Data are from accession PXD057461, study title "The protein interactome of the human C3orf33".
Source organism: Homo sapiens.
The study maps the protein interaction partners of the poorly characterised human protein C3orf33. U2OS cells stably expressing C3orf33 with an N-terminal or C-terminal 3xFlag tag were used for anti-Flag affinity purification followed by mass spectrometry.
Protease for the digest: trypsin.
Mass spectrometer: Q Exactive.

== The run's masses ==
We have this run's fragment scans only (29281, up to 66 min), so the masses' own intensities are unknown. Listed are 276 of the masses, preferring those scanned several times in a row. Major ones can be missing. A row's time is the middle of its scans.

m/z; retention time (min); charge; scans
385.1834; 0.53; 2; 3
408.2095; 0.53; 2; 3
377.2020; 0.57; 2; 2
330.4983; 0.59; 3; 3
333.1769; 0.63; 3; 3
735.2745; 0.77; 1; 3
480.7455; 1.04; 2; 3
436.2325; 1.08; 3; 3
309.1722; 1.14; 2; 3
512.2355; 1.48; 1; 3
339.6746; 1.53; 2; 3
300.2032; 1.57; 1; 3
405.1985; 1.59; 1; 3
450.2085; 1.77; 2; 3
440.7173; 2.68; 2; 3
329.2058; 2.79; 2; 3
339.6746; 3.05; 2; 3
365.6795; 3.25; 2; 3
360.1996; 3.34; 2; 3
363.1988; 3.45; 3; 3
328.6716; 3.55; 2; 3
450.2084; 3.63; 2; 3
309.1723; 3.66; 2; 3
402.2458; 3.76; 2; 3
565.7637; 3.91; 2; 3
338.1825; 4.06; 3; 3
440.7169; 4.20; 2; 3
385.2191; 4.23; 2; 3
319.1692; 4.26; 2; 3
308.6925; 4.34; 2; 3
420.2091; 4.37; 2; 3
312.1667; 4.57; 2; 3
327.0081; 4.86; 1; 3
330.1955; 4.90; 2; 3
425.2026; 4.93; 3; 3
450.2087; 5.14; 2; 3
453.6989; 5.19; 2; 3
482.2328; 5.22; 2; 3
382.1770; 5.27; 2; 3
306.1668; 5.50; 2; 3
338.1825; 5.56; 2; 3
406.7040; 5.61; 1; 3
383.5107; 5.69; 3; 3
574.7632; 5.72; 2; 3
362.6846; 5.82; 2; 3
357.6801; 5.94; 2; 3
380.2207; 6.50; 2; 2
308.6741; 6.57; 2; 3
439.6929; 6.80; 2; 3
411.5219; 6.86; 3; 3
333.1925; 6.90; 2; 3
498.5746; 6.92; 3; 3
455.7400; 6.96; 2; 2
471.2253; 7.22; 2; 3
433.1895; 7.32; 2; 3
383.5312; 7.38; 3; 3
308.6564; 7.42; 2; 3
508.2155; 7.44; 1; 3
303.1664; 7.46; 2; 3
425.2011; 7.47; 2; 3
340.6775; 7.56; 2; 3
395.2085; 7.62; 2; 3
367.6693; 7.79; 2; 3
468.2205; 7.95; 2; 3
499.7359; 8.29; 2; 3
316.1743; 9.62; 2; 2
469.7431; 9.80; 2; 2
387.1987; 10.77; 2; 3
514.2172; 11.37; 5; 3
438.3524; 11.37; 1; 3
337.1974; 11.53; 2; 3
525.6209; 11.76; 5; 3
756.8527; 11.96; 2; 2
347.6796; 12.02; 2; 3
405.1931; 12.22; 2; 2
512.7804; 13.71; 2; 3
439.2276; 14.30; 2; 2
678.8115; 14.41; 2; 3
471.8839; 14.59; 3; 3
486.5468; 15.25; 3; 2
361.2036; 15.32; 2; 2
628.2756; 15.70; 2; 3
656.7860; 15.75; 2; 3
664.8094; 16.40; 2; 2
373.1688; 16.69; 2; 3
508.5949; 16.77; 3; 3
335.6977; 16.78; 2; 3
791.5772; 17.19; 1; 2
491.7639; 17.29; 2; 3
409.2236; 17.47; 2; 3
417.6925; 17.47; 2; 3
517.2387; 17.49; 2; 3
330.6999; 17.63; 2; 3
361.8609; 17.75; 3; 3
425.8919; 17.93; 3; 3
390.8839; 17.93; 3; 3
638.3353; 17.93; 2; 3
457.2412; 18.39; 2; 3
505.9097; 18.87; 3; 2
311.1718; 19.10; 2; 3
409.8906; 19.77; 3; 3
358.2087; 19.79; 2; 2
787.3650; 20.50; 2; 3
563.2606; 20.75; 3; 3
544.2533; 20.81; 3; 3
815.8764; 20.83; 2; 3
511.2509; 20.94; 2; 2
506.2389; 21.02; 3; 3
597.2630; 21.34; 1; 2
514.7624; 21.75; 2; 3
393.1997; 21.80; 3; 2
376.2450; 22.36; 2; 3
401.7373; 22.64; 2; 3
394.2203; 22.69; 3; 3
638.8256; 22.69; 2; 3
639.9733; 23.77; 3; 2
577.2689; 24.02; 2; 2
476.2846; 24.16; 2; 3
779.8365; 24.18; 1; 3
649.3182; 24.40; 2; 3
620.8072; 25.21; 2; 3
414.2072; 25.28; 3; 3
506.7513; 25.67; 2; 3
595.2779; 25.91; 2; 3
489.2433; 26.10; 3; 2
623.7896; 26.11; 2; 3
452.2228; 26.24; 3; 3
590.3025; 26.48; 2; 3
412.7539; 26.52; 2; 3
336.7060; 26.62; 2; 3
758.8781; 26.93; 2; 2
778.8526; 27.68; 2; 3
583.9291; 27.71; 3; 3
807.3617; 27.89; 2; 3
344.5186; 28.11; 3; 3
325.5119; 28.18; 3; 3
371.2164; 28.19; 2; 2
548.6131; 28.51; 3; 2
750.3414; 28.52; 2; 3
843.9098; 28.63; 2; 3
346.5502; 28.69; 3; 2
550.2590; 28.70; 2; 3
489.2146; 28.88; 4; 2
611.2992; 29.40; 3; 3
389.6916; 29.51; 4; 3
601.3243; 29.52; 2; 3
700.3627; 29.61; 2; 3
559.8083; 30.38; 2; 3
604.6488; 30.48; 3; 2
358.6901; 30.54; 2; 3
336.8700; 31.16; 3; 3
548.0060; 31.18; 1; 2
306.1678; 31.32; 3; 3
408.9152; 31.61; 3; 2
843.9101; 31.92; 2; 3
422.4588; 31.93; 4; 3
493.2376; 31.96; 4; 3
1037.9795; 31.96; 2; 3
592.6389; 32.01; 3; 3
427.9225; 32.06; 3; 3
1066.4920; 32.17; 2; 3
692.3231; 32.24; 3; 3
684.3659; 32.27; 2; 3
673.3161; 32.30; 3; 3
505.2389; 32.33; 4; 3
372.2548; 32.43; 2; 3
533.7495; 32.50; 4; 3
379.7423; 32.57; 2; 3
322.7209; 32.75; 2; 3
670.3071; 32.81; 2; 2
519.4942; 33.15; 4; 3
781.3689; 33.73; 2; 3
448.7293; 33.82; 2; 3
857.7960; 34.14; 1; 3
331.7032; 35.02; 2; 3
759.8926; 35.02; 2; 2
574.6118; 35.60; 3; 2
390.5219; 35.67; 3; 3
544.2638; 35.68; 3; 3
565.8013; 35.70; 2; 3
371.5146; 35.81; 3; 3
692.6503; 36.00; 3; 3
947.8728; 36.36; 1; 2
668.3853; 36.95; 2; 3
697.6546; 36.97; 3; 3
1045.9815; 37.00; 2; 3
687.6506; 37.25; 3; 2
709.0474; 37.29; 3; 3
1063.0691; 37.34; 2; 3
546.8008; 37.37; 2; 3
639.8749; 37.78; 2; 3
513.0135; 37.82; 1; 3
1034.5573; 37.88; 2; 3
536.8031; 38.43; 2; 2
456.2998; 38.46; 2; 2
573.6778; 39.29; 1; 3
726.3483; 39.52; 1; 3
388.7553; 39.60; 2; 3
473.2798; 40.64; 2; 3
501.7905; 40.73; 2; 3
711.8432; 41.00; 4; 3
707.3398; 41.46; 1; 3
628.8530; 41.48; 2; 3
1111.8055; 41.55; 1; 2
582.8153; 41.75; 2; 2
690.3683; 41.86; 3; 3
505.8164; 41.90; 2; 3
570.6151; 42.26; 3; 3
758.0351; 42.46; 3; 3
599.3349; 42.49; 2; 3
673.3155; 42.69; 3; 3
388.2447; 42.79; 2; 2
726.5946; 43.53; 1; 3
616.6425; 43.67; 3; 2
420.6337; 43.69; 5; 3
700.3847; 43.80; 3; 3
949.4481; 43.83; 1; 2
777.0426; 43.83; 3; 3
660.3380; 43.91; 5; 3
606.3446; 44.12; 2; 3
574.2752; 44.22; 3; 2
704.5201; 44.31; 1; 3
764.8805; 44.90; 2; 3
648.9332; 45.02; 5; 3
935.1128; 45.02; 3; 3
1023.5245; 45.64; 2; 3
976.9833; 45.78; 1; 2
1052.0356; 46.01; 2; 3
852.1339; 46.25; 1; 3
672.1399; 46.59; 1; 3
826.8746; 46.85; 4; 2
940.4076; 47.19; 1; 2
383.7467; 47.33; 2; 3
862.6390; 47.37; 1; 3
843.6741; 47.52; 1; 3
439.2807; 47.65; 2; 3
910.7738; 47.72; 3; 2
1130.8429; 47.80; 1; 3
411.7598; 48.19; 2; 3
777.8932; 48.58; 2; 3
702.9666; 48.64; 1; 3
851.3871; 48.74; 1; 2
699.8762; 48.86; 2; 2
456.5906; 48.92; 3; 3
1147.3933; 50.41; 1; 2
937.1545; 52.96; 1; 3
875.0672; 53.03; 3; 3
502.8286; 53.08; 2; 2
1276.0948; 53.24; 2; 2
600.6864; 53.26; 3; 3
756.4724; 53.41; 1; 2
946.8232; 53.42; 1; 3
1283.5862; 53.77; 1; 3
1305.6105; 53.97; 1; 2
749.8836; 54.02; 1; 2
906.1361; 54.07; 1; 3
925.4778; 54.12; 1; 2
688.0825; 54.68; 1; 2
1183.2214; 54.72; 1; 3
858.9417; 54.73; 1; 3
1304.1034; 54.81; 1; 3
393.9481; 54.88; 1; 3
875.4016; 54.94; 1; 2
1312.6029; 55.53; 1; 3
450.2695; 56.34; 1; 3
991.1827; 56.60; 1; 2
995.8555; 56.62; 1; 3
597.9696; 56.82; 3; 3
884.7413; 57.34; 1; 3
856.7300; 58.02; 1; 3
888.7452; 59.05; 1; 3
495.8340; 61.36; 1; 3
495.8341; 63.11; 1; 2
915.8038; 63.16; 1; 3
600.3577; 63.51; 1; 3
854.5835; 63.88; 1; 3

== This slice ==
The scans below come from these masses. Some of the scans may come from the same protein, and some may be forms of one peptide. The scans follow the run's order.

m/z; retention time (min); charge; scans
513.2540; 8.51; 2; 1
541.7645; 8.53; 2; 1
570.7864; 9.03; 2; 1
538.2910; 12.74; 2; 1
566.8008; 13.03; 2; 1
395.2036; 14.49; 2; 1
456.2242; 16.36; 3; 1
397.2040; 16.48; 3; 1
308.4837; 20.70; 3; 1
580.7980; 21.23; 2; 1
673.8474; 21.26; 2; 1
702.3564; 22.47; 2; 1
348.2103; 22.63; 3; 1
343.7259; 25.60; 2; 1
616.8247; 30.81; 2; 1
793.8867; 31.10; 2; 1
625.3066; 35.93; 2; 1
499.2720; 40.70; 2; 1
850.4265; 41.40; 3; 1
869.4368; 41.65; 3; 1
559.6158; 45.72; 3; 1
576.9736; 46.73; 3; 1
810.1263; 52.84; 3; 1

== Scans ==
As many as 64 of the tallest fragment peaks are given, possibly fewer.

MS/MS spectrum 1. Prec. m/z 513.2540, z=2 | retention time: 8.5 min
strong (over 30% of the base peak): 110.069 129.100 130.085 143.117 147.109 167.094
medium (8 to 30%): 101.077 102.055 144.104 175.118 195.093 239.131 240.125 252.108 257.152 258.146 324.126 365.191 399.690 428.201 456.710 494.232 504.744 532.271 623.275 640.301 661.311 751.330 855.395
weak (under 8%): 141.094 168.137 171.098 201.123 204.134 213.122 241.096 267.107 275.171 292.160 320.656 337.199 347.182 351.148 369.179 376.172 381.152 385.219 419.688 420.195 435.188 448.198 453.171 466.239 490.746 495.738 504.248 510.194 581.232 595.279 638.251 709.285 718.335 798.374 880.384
What each peak is: y2 +QK at 275.171 | b2 +EH at 267.107 | b3 +N at 381.152 | b4 +E at 510.194 | b5 +L at 623.275 | b6 +Q at 751.330 | b6^2 at 376.172 | y1-17 at 130.085 | y2-17 at 258.146 | y3-18 at 385.219 | a1 at 102.055 | a5 at 595.279 | prec-18^2 at 504.248 | prec-17^2 at 504.744 | int(HNEL) at 494.232 | Imm-H at 110.069
What it could be:
1) EHNELQQK (95%)

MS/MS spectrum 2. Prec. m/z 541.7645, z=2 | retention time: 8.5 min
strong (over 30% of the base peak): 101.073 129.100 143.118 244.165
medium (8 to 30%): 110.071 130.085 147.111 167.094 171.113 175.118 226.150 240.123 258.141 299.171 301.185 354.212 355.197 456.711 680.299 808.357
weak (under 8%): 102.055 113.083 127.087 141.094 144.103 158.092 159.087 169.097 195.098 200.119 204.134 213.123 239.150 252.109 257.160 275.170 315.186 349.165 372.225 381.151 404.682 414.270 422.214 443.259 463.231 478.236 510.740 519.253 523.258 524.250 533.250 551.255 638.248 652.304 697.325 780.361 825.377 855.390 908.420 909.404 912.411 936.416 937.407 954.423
What each peak is: y1 +K at 147.111 | y2 +Q at 275.170 | b3 +EHN at 381.151 | b5 +E[+57.0215]L at 680.299 | b6 +Q at 808.357 | b6^2 at 404.682 | b7 +Q at 936.416 | y1-17 at 130.085 | y2-18 at 257.160 | y2-17 at 258.141 | a1 at 102.055 | a5 at 652.304 | a6 at 780.361 | a7 at 908.420 | prec-17^2 at 533.250 | Imm-H at 110.071
What it could be:
1) EHNE[+57.0215]LQQK (15%)
2) EH[+57.0215]NELQQK (10%)

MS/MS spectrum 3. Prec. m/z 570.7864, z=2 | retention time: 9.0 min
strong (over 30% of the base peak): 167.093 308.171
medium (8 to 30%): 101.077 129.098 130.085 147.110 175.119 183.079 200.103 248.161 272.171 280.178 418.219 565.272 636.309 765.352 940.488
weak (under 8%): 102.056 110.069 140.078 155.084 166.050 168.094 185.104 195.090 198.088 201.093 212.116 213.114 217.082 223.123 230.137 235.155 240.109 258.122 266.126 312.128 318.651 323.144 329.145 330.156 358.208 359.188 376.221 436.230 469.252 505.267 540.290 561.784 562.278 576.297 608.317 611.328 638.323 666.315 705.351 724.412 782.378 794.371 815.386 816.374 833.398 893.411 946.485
What each peak is: y1 +K at 147.110 | y2 +T at 248.161 | y3 +Q at 376.221 | y4 +E at 505.267 | y5 +A at 576.297 | y7 +QE at 833.398 | y8 +L at 946.485 | b2 +H[+57.0215]L at 308.171 | b3 +Q at 436.230 | b4 +E at 565.272 | b5 +A at 636.309 | b6 +E at 765.352 | b7 +Q at 893.411 | y1-17 at 130.085 | y3-18 at 358.208 | y3-17 at 359.188 | y7-18 at 815.386 | y7-17 at 816.374 | b3-18 at 418.219 | a1 at 167.093 | a2 at 280.178 | a5 at 608.317 | prec-18^2 at 561.784 | prec-17^2 at 562.278 | int(QEA) at 329.145 | Imm-E at 102.056 | Imm-H at 110.069
What it could be:
1) H[+57.0215]LQEAEQTK (65%)
2) [+57.0215]-HLQEAEQTK (25%)

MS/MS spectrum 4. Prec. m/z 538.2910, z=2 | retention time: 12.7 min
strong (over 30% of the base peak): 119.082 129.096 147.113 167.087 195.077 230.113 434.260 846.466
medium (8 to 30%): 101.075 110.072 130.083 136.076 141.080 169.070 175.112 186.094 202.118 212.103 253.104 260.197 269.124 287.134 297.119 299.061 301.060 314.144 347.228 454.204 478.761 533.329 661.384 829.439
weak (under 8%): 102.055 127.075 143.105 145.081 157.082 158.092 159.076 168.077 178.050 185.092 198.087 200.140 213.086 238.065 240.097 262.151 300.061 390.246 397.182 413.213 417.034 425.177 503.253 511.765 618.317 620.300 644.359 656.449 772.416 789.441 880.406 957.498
What each peak is: y1 +K at 147.113 | y2 +L at 260.197 | y3 +S at 347.228 | y4 +S at 434.260 | y5 +V at 533.329 | y6 +Q at 661.384 | y7 +Q at 789.441 | y8 +G at 846.466 | b2 +TQ at 230.113 | b3 +G at 287.134 | y6-17 at 644.359 | y7-17 at 772.416 | y8-17 at 829.439 | y9-17 at 957.498 | y9-18^2 at 478.761 | b2-18 at 212.103 | b2-17 at 213.086 | b3-18 at 269.124 | b4-18 at 397.182 | a2 at 202.118 | int(QGQ) at 314.144 | int(GQQV) at 413.213
What it could be:
1) TQGQQVSSLK (99%)

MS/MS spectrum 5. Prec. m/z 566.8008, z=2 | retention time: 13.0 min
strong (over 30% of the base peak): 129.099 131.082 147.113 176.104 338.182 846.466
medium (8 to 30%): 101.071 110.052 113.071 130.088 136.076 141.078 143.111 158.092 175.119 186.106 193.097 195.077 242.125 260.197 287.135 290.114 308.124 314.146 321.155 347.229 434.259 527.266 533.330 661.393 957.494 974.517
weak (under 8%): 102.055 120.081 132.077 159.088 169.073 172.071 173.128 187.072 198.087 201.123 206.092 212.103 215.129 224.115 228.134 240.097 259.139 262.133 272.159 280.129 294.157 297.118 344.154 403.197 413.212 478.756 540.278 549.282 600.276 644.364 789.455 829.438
Against scan 4, the neutral mass is about 57.02 Da heavier. Recurring here: that scan's y1, y2, y3, y4, y5, y6, y7 and y8. Moved by the same mass: that scan's b2 to 287.135, b3 to 344.154.
What each peak is: y1 +K at 147.113 | y2 +L at 260.197 | y3 +S at 347.229 | y4 +S at 434.259 | y5 +V at 533.330 | y6 +Q at 661.393 | y7 +Q at 789.455 | y8 +G at 846.466 | y9 +Q at 974.517 | b2 +[+57.0215]-TQ at 287.135 | b3 +G at 344.154 | b5 +QQ at 600.276 | y1-17 at 130.088 | y6-17 at 644.364 | y8-17 at 829.438 | y9-17 at 957.494 | y9-18^2 at 478.756 | a1 at 131.082 | a2 at 259.139 | int(QGQ) at 314.146 | int(GQQV) at 413.212 | Imm-Q at 101.071
What it could be:
1) [+57.0215]-TQGQQVSSLK (90%)

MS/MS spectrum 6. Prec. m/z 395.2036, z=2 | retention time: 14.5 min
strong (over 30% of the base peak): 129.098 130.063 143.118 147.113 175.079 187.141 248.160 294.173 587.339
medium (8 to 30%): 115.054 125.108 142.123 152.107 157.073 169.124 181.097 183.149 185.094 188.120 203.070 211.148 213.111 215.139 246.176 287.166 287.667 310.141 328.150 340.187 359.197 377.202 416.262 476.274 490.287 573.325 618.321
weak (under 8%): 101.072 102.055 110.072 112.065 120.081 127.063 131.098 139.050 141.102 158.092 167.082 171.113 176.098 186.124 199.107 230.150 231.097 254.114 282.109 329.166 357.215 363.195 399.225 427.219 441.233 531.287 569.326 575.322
What each peak is: y1 +K at 147.113 | y2 +T at 248.160 | y3 +E at 377.202 | y4 +L at 490.287 | y5 +P at 587.339 | y5^2 at 294.173 | y2-18 at 230.150 | y3-18 at 359.197 | y5-18 at 569.326 | b3-18 at 282.109 | int(PLE) at 340.187 | int(SPLE) at 427.219 | int(PLET) at 441.233 | Imm-E at 102.055
What it could be:
1) DSPLETK (99%)

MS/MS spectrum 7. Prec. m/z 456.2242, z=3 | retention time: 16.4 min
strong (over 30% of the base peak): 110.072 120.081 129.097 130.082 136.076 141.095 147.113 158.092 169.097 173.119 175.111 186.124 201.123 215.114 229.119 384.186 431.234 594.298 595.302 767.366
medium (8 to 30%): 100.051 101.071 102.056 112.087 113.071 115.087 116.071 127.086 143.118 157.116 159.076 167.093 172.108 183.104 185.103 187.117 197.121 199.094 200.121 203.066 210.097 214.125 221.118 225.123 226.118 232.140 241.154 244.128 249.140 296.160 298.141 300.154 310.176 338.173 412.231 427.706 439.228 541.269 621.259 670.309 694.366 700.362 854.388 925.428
What each peak is: y1 +K at 147.113 | y3 +HQ at 412.231 | y4 +E at 541.269 | y5 +E at 670.309 | y6 +P at 767.366 | y6^2 at 384.186 | y7 +S at 854.388 | y7^2 at 427.706 | y8 +A at 925.428 | a2 at 186.124 | Imm-Q at 101.071 | Imm-E at 102.056 | Imm-H at 110.072
What it could be:
1) NVDLASPEEHQK (99%)

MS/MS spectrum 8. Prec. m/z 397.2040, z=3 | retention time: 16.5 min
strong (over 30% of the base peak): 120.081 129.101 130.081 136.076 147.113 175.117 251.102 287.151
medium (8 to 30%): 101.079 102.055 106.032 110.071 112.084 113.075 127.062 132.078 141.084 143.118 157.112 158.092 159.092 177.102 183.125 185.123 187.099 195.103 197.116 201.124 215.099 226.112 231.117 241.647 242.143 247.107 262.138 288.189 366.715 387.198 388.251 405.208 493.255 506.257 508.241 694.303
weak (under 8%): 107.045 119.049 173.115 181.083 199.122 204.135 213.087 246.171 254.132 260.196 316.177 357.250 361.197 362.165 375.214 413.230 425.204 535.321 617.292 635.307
What each peak is: y1 +R at 175.117 | y3 +TE at 405.208 | y4 +T at 506.257 | y5 +E at 635.307 | y8^2 +RPP at 493.255 | b2 +[+57.0215]-FR at 361.197 | b8^2 at 508.241 | y1-17 at 158.092 | y3-18 at 387.198 | y5-18 at 617.292 | a1 at 177.102 | int(PPET) at 425.204 | Imm-E at 102.055 | Imm-F at 120.081
What it could be:
1) [+57.0215]-FRPPETTER (80%)

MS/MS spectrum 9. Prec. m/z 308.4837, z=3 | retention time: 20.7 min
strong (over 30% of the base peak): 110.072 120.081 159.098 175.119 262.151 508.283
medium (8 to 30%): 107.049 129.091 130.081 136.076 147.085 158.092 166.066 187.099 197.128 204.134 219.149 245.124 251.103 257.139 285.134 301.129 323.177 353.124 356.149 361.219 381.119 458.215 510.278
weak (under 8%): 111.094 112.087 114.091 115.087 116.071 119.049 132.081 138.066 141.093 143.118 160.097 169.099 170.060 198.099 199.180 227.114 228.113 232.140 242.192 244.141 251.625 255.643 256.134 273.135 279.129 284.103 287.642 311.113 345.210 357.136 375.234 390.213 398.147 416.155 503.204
What each peak is: y1 +R at 175.119 | y2 +S at 262.151 | y3 +V at 361.219 | y4 +F at 508.283 | y5^2 +H at 323.177 | b3 +DYH at 416.155 | y1-17 at 158.092 | y2-18 at 244.141 | y2-17 at 245.124 | b3-18 at 398.147 | a2 at 251.103 | int(HF-28) at 257.139 | int(YH-28) at 273.135 | int(HF) at 285.134 | int(YH) at 301.129 | Imm-H at 110.072 | Imm-R-17 at 112.087 | Imm-F at 120.081 | Imm-Y at 136.076
What it could be:
1) DYHFVSR (99%)

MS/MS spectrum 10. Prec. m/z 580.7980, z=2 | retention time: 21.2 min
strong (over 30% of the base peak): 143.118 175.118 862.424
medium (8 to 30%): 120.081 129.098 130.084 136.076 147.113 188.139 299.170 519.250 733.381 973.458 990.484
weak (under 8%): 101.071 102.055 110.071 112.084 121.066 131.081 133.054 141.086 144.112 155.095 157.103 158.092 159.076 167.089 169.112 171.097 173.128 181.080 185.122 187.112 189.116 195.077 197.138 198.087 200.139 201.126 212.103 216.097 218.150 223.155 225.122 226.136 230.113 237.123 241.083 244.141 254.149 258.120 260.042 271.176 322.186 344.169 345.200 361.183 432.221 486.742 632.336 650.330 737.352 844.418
What each peak is: y1 +R at 175.118 | y3 +AD at 361.183 | y4 +A at 432.221 | y5 +S at 519.250 | y6 +L at 632.336 | y7 +T at 733.381 | y8 +E at 862.424 | y9 +Q at 990.484 | b2 +[+57.0215]-LQ at 299.170 | y1-17 at 158.092 | y8-18 at 844.418 | y9-17 at 973.458 | y9-18^2 at 486.742 | a1 at 143.118 | a2 at 271.176 | int(SA-28) at 131.081 | int(SA) at 159.076 | int(SAA-18) at 212.103 | int(SAA) at 230.113 | Imm-Q at 101.071 | Imm-E at 102.055
What it could be:
1) [+57.0215]-LQETLSAADR (90%)

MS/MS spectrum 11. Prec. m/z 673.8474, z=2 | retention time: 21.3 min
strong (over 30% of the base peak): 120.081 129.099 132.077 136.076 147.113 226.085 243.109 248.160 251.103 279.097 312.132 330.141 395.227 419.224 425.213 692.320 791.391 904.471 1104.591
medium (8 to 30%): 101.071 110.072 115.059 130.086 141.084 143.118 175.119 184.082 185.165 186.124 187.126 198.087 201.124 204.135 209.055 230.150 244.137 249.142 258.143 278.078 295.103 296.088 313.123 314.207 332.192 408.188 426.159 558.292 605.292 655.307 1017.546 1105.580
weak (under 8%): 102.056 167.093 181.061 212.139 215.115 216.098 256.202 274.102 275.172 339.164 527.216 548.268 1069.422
What each peak is: y1 +K at 147.113 | y2 +G at 204.135 | y3 +A at 275.172 | y4 +G at 332.192 | y5 +S at 419.224 | y6 +E at 548.268 | y7 +G at 605.292 | y8 +S at 692.320 | y9 +V at 791.391 | y10 +I at 904.471 | y12 +SI at 1104.591 | b2 +NQ at 243.109 | b3 +S at 330.141 | y1-17 at 130.086 | y2-18 at 186.124 | y3-17 at 258.143 | b2-17 at 226.085 | b3-18 at 312.132 | b4-18 at 425.213 | a2 at 215.115 | int(QS-18) at 198.087 | int(SI) at 201.124 | int(QS) at 216.098 | int(SGE) at 274.102 | int(SII) at 314.207 | Imm-Q at 101.071 | Imm-E at 102.056
What it could be:
1) NQSIIVSGESGAGK (99%)

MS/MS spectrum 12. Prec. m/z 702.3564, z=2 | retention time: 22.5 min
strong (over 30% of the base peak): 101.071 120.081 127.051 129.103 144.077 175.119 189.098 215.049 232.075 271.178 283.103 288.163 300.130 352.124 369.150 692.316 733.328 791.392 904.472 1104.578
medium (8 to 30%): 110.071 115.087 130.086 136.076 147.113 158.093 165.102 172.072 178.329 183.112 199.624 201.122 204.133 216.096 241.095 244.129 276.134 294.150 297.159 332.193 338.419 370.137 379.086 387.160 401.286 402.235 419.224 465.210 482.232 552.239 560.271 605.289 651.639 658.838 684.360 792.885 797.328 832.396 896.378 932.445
Compared with scan 11, the neutral mass is about 57.02 Da heavier. Recurring here: scan 11's y2, y4, y5, y7, y8, y9, y10 and y12. Shifted by that mass: scan 11's b2 to 300.130, b3 to 387.160.
What each peak is: y1 +K at 147.113 | y2 +G at 204.133 | y4 +GA at 332.193 | y5 +S at 419.224 | y7 +GE at 605.289 | y8 +S at 692.316 | y9 +V at 791.392 | y10 +I at 904.472 | y12 +SI at 1104.578 | b1 +[+57.0215]-N at 172.072 | b2 +Q at 300.130 | b3 +S at 387.160 | y1-18 at 129.103 | y1-17 at 130.086 | b2-17 at 283.103 | b3-18 at 369.150 | b3-17 at 370.137 | b4-18 at 482.232 | a1 at 144.077 | int(SGA) at 216.096 | int(VSG) at 244.129 | Imm-Q at 101.071
What it could be:
1) [+57.0215]-NQSIIVSGESGAGK (85%)

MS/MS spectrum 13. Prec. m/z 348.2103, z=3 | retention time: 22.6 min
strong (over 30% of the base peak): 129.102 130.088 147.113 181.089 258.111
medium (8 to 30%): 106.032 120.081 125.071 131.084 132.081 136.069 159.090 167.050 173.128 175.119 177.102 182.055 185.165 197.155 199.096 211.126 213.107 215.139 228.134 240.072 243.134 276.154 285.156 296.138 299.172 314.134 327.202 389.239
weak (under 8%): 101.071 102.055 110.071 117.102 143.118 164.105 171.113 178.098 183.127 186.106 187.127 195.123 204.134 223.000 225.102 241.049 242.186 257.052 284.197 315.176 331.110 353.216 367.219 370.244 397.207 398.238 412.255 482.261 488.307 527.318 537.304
What each peak is: y1 +K at 147.113 | y2 +E at 276.154 | y3 +L at 389.239 | y3^2 at 195.123 | y4 +V at 488.307 | b2 +KI at 242.186 | y1-18 at 129.102 | y1-17 at 130.088 | b5-18 at 537.304 | Imm-E at 102.055
What it could be:
1) KIPDTVLEK (98%)

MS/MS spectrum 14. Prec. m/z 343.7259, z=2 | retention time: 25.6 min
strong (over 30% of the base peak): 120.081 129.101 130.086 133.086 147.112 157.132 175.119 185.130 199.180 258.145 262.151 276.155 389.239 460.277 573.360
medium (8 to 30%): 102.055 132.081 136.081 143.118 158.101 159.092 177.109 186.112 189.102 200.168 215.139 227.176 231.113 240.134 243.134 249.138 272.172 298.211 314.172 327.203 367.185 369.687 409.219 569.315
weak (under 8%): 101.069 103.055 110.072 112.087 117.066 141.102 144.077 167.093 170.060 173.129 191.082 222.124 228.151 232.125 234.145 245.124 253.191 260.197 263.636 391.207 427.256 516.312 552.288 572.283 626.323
What each peak is: -
What it could be: none found

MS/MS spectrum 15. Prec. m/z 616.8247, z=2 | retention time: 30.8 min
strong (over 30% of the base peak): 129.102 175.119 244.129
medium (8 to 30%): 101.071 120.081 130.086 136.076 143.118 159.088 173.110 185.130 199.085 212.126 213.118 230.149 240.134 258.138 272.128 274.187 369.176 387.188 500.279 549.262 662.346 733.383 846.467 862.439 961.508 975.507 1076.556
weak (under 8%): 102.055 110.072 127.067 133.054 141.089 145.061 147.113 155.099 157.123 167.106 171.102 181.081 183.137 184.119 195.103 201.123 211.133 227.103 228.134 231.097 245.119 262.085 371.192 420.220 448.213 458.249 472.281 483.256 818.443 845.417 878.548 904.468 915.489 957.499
What each peak is: y1 +R at 175.119 | y4 +ASD at 448.213 | y5 +T at 549.262 | y6 +L at 662.346 | y7 +A at 733.383 | y8 +L at 846.467 | y9 +E at 975.507 | y10 +T at 1076.556 | b3 +[+57.0215]-VTE at 387.188 | y9-18 at 957.499 | b2-18 at 240.134 | b3-18 at 369.176 | a1 at 129.102 | a2 at 230.149 | int(LA) at 185.130 | int(TE) at 231.097 | Imm-E at 102.055
What it could be:
1) [+57.0215]-VTELALTASDR (85%)

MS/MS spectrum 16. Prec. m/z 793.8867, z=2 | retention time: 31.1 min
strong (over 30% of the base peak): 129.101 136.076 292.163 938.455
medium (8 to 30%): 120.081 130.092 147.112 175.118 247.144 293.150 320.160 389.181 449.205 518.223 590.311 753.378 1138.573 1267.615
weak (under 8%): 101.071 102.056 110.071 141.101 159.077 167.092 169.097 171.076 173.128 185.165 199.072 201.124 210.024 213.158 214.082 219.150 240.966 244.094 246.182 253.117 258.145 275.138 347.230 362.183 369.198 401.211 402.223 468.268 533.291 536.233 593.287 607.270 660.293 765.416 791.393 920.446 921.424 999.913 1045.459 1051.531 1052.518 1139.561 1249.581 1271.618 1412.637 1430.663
What each peak is: y1 +K at 147.112 | y2 +V at 246.182 | y3 +T at 347.230 | y5 +GE at 533.291 | y6 +G at 590.311 | y7 +Y at 753.378 | y9 +GQ at 938.455 | y10 +I at 1051.531 | y11 +S at 1138.573 | y12 +E at 1267.615 | y13 +Y at 1430.663 | b2 +[+57.0215]-VY at 320.160 | b3 +E at 449.205 | b4 +S at 536.233 | y9-18 at 920.446 | y9-17 at 921.424 | b4-18 at 518.223 | a1 at 129.101 | a2 at 292.163 | int(SI-28) at 173.128 | int(SI) at 201.124 | int(GGE) at 244.094 | int(SIG) at 258.145 | Imm-Q at 101.071 | Imm-E at 102.056 | Imm-Y at 136.076
What it could be:
1) [+57.0215]-VYESIGQYGGETVK (90%)

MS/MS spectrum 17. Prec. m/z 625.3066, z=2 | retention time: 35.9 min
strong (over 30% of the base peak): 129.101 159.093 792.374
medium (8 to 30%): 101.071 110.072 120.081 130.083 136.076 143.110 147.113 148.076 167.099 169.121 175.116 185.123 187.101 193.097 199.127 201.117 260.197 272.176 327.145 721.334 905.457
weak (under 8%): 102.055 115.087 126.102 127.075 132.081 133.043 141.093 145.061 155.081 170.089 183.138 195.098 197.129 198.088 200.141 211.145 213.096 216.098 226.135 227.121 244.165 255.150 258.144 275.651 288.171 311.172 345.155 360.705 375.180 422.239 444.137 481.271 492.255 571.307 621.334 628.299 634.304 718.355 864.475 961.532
What each peak is: y1 +K at 147.113 | y2 +L at 260.197 | y6 at 634.304 | y7 +S at 721.334 | y8 +A at 792.374 | y9 +L at 905.457 | b3 +GTW at 345.155 | y1-18 at 129.101 | b3-18 at 327.145 | int(ASG-18) at 198.088 | int(ASG) at 216.098 | Imm-W at 159.093
What it could be:
1) GTWLASGSDDLK (99%)

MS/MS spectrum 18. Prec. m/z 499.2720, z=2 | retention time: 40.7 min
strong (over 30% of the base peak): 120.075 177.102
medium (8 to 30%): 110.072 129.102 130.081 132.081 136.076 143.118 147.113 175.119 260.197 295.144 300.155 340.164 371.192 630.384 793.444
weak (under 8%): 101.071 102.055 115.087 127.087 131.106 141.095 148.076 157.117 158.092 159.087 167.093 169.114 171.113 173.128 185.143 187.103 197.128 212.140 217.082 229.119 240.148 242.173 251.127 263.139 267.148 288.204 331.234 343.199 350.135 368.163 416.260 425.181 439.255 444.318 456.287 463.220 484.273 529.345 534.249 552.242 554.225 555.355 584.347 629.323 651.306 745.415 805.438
What each peak is: y1 +K at 147.113 | y2 +L at 260.197 | y3 +A at 331.234 | y4 +L at 444.318 | y6 +GE at 630.384 | y7 +Y at 793.444 | b2 +[+57.0215]-FY at 368.163 | b3 +G at 425.181 | b4 +E at 554.225 | y1-18 at 129.102 | y5-18 at 555.355 | a1 at 177.102 | a2 at 340.164 | int(GEL) at 300.155 | int(YGE) at 350.135 | int(GELA) at 371.192 | int(YGEL) at 463.220 | Imm-E at 102.055 | Imm-Y at 136.076
What it could be:
1) [+57.0215]-FYGELALK (90%)

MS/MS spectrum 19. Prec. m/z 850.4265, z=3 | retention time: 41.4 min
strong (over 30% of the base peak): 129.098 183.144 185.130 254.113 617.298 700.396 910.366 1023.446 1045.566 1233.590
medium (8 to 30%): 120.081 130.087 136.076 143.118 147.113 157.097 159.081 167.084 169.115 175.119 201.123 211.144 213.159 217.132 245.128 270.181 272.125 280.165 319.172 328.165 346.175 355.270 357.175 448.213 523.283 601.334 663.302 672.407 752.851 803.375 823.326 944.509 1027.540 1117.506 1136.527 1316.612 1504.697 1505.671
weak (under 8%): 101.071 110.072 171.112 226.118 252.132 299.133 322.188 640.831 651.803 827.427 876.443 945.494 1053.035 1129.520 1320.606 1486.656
What each peak is: y1 +R at 175.119 | y3 +GS at 319.172 | y4 +E at 448.213 | y6 +SQ at 663.302 | y7 +C[+57.0215] at 823.326 | y8 +S at 910.366 | y9 +L at 1023.446 | y10 +L at 1136.527 | y11 +P at 1233.590 | y11^2 at 617.298 | y12 +S at 1320.606 | y14 +PS at 1504.697 | y14^2 at 752.851 | y15^2 +T at 803.375 | b7 at 601.334 | b8 +V at 700.396 | b10 +PF at 944.509 | b11 +T at 1045.566 | b11^2 at 523.283 | y2-17 at 245.128 | y12-18^2 at 651.803 | b11-18 at 1027.540 | int(AV-28) at 143.118 | int(GV) at 157.097 | int(AV) at 171.112 | int(LS) at 201.123 | int(PL) at 211.144 | int(PSS-18) at 254.113 | int(PSS) at 272.125 | int(PFT-18) at 328.165 | int(PFT) at 346.175 | Imm-Q at 101.071 | Imm-F at 120.081
What it could be:
1) KGVSASAVPFTPSSPLLSC[+57.0215]SQEGSR (99%)

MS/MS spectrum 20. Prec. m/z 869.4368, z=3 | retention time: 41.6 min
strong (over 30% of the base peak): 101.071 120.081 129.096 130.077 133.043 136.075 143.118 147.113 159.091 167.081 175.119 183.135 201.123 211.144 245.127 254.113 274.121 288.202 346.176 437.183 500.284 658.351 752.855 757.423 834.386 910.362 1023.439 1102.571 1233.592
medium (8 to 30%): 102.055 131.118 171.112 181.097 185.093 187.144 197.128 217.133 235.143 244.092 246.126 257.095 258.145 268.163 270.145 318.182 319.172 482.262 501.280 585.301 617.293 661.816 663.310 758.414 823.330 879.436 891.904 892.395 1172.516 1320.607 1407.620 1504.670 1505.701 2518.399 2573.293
Compared with scan 19, the neutral mass is about 57.03 Da heavier. Recurring here: scan 19's y6, y7, y8, y9, y11, y11^2, y12 and y14^2. Moved by the same mass: scan 19's b7 to 658.351, b8 to 757.423.
What each peak is: y1 +R at 175.119 | y3 +GS at 319.172 | y6 +SQE at 663.310 | y7 +C[+57.0215] at 823.330 | y8 +S at 910.362 | y9 +L at 1023.439 | y11 +PL at 1233.592 | y11^2 at 617.293 | y12 +S at 1320.607 | y14^2 +PS at 752.855 | b5 at 500.284 | b7 +SA at 658.351 | b8 +V at 757.423 | b10^2 +PF at 501.280 | b11 +T at 1102.571 | y2-17 at 245.127 | int(VSA) at 258.145 | int(AVP) at 268.163 | int(PFT) at 346.176 | int(PSSPL) at 482.262 | Imm-Q at 101.071 | Imm-E at 102.055 | Imm-F at 120.081 | Imm-C(cam) at 133.043
What it could be:
1) [+57.0215]-KGVSASAVPFTPSSPLLSC[+57.0215]SQEGSR (60%)
2) K[+57.0215]GVSASAVPFTPSSPLLSC[+57.0215]SQEGSR (5%)

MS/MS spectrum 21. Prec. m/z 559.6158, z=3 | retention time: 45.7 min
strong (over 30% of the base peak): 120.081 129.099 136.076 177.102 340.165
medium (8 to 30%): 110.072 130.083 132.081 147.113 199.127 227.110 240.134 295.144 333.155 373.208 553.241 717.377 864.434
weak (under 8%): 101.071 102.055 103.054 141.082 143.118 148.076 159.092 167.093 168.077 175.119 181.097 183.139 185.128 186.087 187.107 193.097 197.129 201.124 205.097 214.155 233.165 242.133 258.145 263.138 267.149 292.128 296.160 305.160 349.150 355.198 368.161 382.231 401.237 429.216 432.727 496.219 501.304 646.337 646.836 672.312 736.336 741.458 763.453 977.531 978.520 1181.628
What each peak is: y1 +K at 147.113 | y3 +PE at 373.208 | y3^2 at 187.107 | y4 +K at 501.304 | y6 +SE at 717.377 | y7^2 +F at 432.727 | y8 +L at 977.531 | y10 +GF at 1181.628 | b1 +[+57.0215]-F at 205.097 | b2 +Y at 368.161 | b3 +Q at 496.219 | b4 +G at 553.241 | y2-18 at 258.145 | y3-18 at 355.198 | y11-18^2 at 646.337 | y11-17^2 at 646.836 | a1 at 177.102 | a2 at 340.165 | int(QG) at 186.087 | int(YQ) at 292.128 | int(QGF) at 333.155 | int(YQG) at 349.150 | Imm-Q at 101.071 | Imm-E at 102.055 | Imm-F at 120.081 | Imm-Y at 136.076
What it could be:
1) [+57.0215]-FYQGFLFSEKPEK (90%)

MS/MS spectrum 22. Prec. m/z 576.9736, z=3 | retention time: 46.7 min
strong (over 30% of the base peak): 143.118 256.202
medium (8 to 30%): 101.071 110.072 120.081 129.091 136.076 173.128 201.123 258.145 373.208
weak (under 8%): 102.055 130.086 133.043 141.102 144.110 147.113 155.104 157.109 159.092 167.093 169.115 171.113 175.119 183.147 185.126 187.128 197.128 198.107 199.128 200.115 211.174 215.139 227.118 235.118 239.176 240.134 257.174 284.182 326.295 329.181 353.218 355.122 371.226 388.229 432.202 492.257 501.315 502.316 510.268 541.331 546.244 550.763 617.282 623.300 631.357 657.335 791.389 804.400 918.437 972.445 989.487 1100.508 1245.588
What each peak is: y1 +K at 147.113 | y3 +PE at 373.208 | y4 +H at 510.268 | y5 +F at 657.335 | y6 +F at 804.400 | y7 +N at 918.437 | y8 +A at 989.487 | y11 +GAQ at 1245.588 | y11^2 at 623.300 | b1 +[+57.0215]-L at 171.113 | b3 +LS at 371.226 | b5 +LG at 541.331 | y1-17 at 130.086 | y2-18 at 258.145 | y4-18 at 492.257 | y8-17 at 972.445 | y9-17 at 1100.508 | y9-17^2 at 550.763 | b3-18 at 353.218 | a1 at 143.118 | a2 at 256.202 | int(LS-28) at 173.128 | int(LS) at 201.123 | int(HP) at 235.118 | int(SLGA) at 329.181 | int(FFH) at 432.202 | int(NFFH) at 546.244 | Imm-Q at 101.071 | Imm-E at 102.055 | Imm-H at 110.072 | Imm-F at 120.081
What it could be:
1) [+57.0215]-LLSLGAQANFFHPEK (90%)

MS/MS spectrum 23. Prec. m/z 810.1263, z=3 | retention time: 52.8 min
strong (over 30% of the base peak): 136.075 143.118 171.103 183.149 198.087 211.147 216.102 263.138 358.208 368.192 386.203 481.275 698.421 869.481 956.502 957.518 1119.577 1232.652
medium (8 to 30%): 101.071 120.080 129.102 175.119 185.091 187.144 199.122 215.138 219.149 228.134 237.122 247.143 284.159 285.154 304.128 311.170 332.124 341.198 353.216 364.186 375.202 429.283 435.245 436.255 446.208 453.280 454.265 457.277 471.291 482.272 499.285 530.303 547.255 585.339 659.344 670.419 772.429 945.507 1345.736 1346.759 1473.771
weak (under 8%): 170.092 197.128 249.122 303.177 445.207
What each peak is: y1 +R at 175.119 | y2 +Q at 303.177 | y4 +NI at 530.303 | y5 +E at 659.344 | y6 +I at 772.429 | y7 +P at 869.481 | y7^2 at 435.245 | y9 +YS at 1119.577 | y10 +L at 1232.652 | y11 +L at 1345.736 | b3 +GLN at 285.154 | b4 +T at 386.203 | b5 +I at 499.285 | b4-18 at 368.192 | b5-18 at 481.275 | a2 at 143.118 | a4 at 358.208 | a5 at 471.291 | int(SP) at 185.091 | int(TI-28) at 187.144 | int(TI-18) at 197.128 | int(TI) at 215.138 | int(FV-28) at 219.149 | int(LN) at 228.134 | int(FV) at 247.143 | int(LYS) at 364.186 | int(FVQ) at 375.202 | int(PLFV) at 457.277 | int(PLFVQ) at 585.339 | int(PLFVQL) at 698.421 | Imm-Q at 101.071 | Imm-F at 120.080 | Imm-Y at 136.075
What it could be:
1) GLNTIPLFVQLLYSPIENIQR (99%)

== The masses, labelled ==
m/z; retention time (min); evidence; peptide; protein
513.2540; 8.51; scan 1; EHNELQQK; DAAM1
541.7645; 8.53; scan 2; EHNE[+57.0215]LQQK (only a guess); DAAM1, if the peptide is right
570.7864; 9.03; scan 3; H[+57.0215]LQEAEQTK (site uncertain); IPO9
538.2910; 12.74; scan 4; TQGQQVSSLK; EDC3
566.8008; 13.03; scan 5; [+57.0215]-TQGQQVSSLK; EDC3
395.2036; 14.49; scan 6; DSPLETK; PRKDC
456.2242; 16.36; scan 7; NVDLASPEEHQK; PALS1
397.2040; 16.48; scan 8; [+57.0215]-FRPPETTER (uncertain); IPO9, if the peptide is right
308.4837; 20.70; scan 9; DYHFVSR; PALS1
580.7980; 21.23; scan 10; [+57.0215]-LQETLSAADR; PRKDC
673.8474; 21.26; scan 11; NQSIIVSGESGAGK; MYO5A (or a close relative)
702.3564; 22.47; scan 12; [+57.0215]-NQSIIVSGESGAGK; MYO5A (or a close relative)
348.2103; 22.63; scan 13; KIPDTVLEK; PRKDC
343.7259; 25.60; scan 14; unlabelled; -
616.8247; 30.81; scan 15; [+57.0215]-VTELALTASDR; PRKDC
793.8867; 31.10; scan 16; [+57.0215]-VYESIGQYGGETVK; PALS1
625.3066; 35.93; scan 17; GTWLASGSDDLK; DCAF8
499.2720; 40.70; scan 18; [+57.0215]-FYGELALK; PRKDC
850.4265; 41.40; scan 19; KGVSASAVPFTPSSPLLSC[+57.0215]SQEGSR; GIT1
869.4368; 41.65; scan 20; [+57.0215]-KGVSASAVPFTPSSPLLSC[+57.0215]SQEGSR (uncertain); GIT1, if the peptide is right
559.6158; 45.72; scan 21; [+57.0215]-FYQGFLFSEKPEK; PRKDC
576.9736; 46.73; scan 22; [+57.0215]-LLSLGAQANFFHPEK; GIT1 (or a close relative)
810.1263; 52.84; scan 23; GLNTIPLFVQLLYSPIENIQR; CTNNB1

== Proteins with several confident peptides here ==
- Scans 6, 10, 13, 15, 18 and 21: 6 peptides of DNA-dependent protein kinase catalytic subunit (PRKDC, P78527). These scans cover residues 15-24, 156-163, 165-173, 914-924, 1636-1642 and 1961-1973 of its 4128 residues.
- Scans 7, 9 and 16: 3 peptides of Protein PALS1 (PALS1, Q8N3R9). These scans cover residues 20-31, 242-255 and 527-533 of its 675 residues.
- Scans 19 and 22: 2 peptides of ARF GTPase-activating protein GIT1 (GIT1, Q9Y2X7). These scans cover residues 152-166 and 558-582 of its 761 residues. 1 of the peptides could also come from a close relative. Scan 20 may belong here too.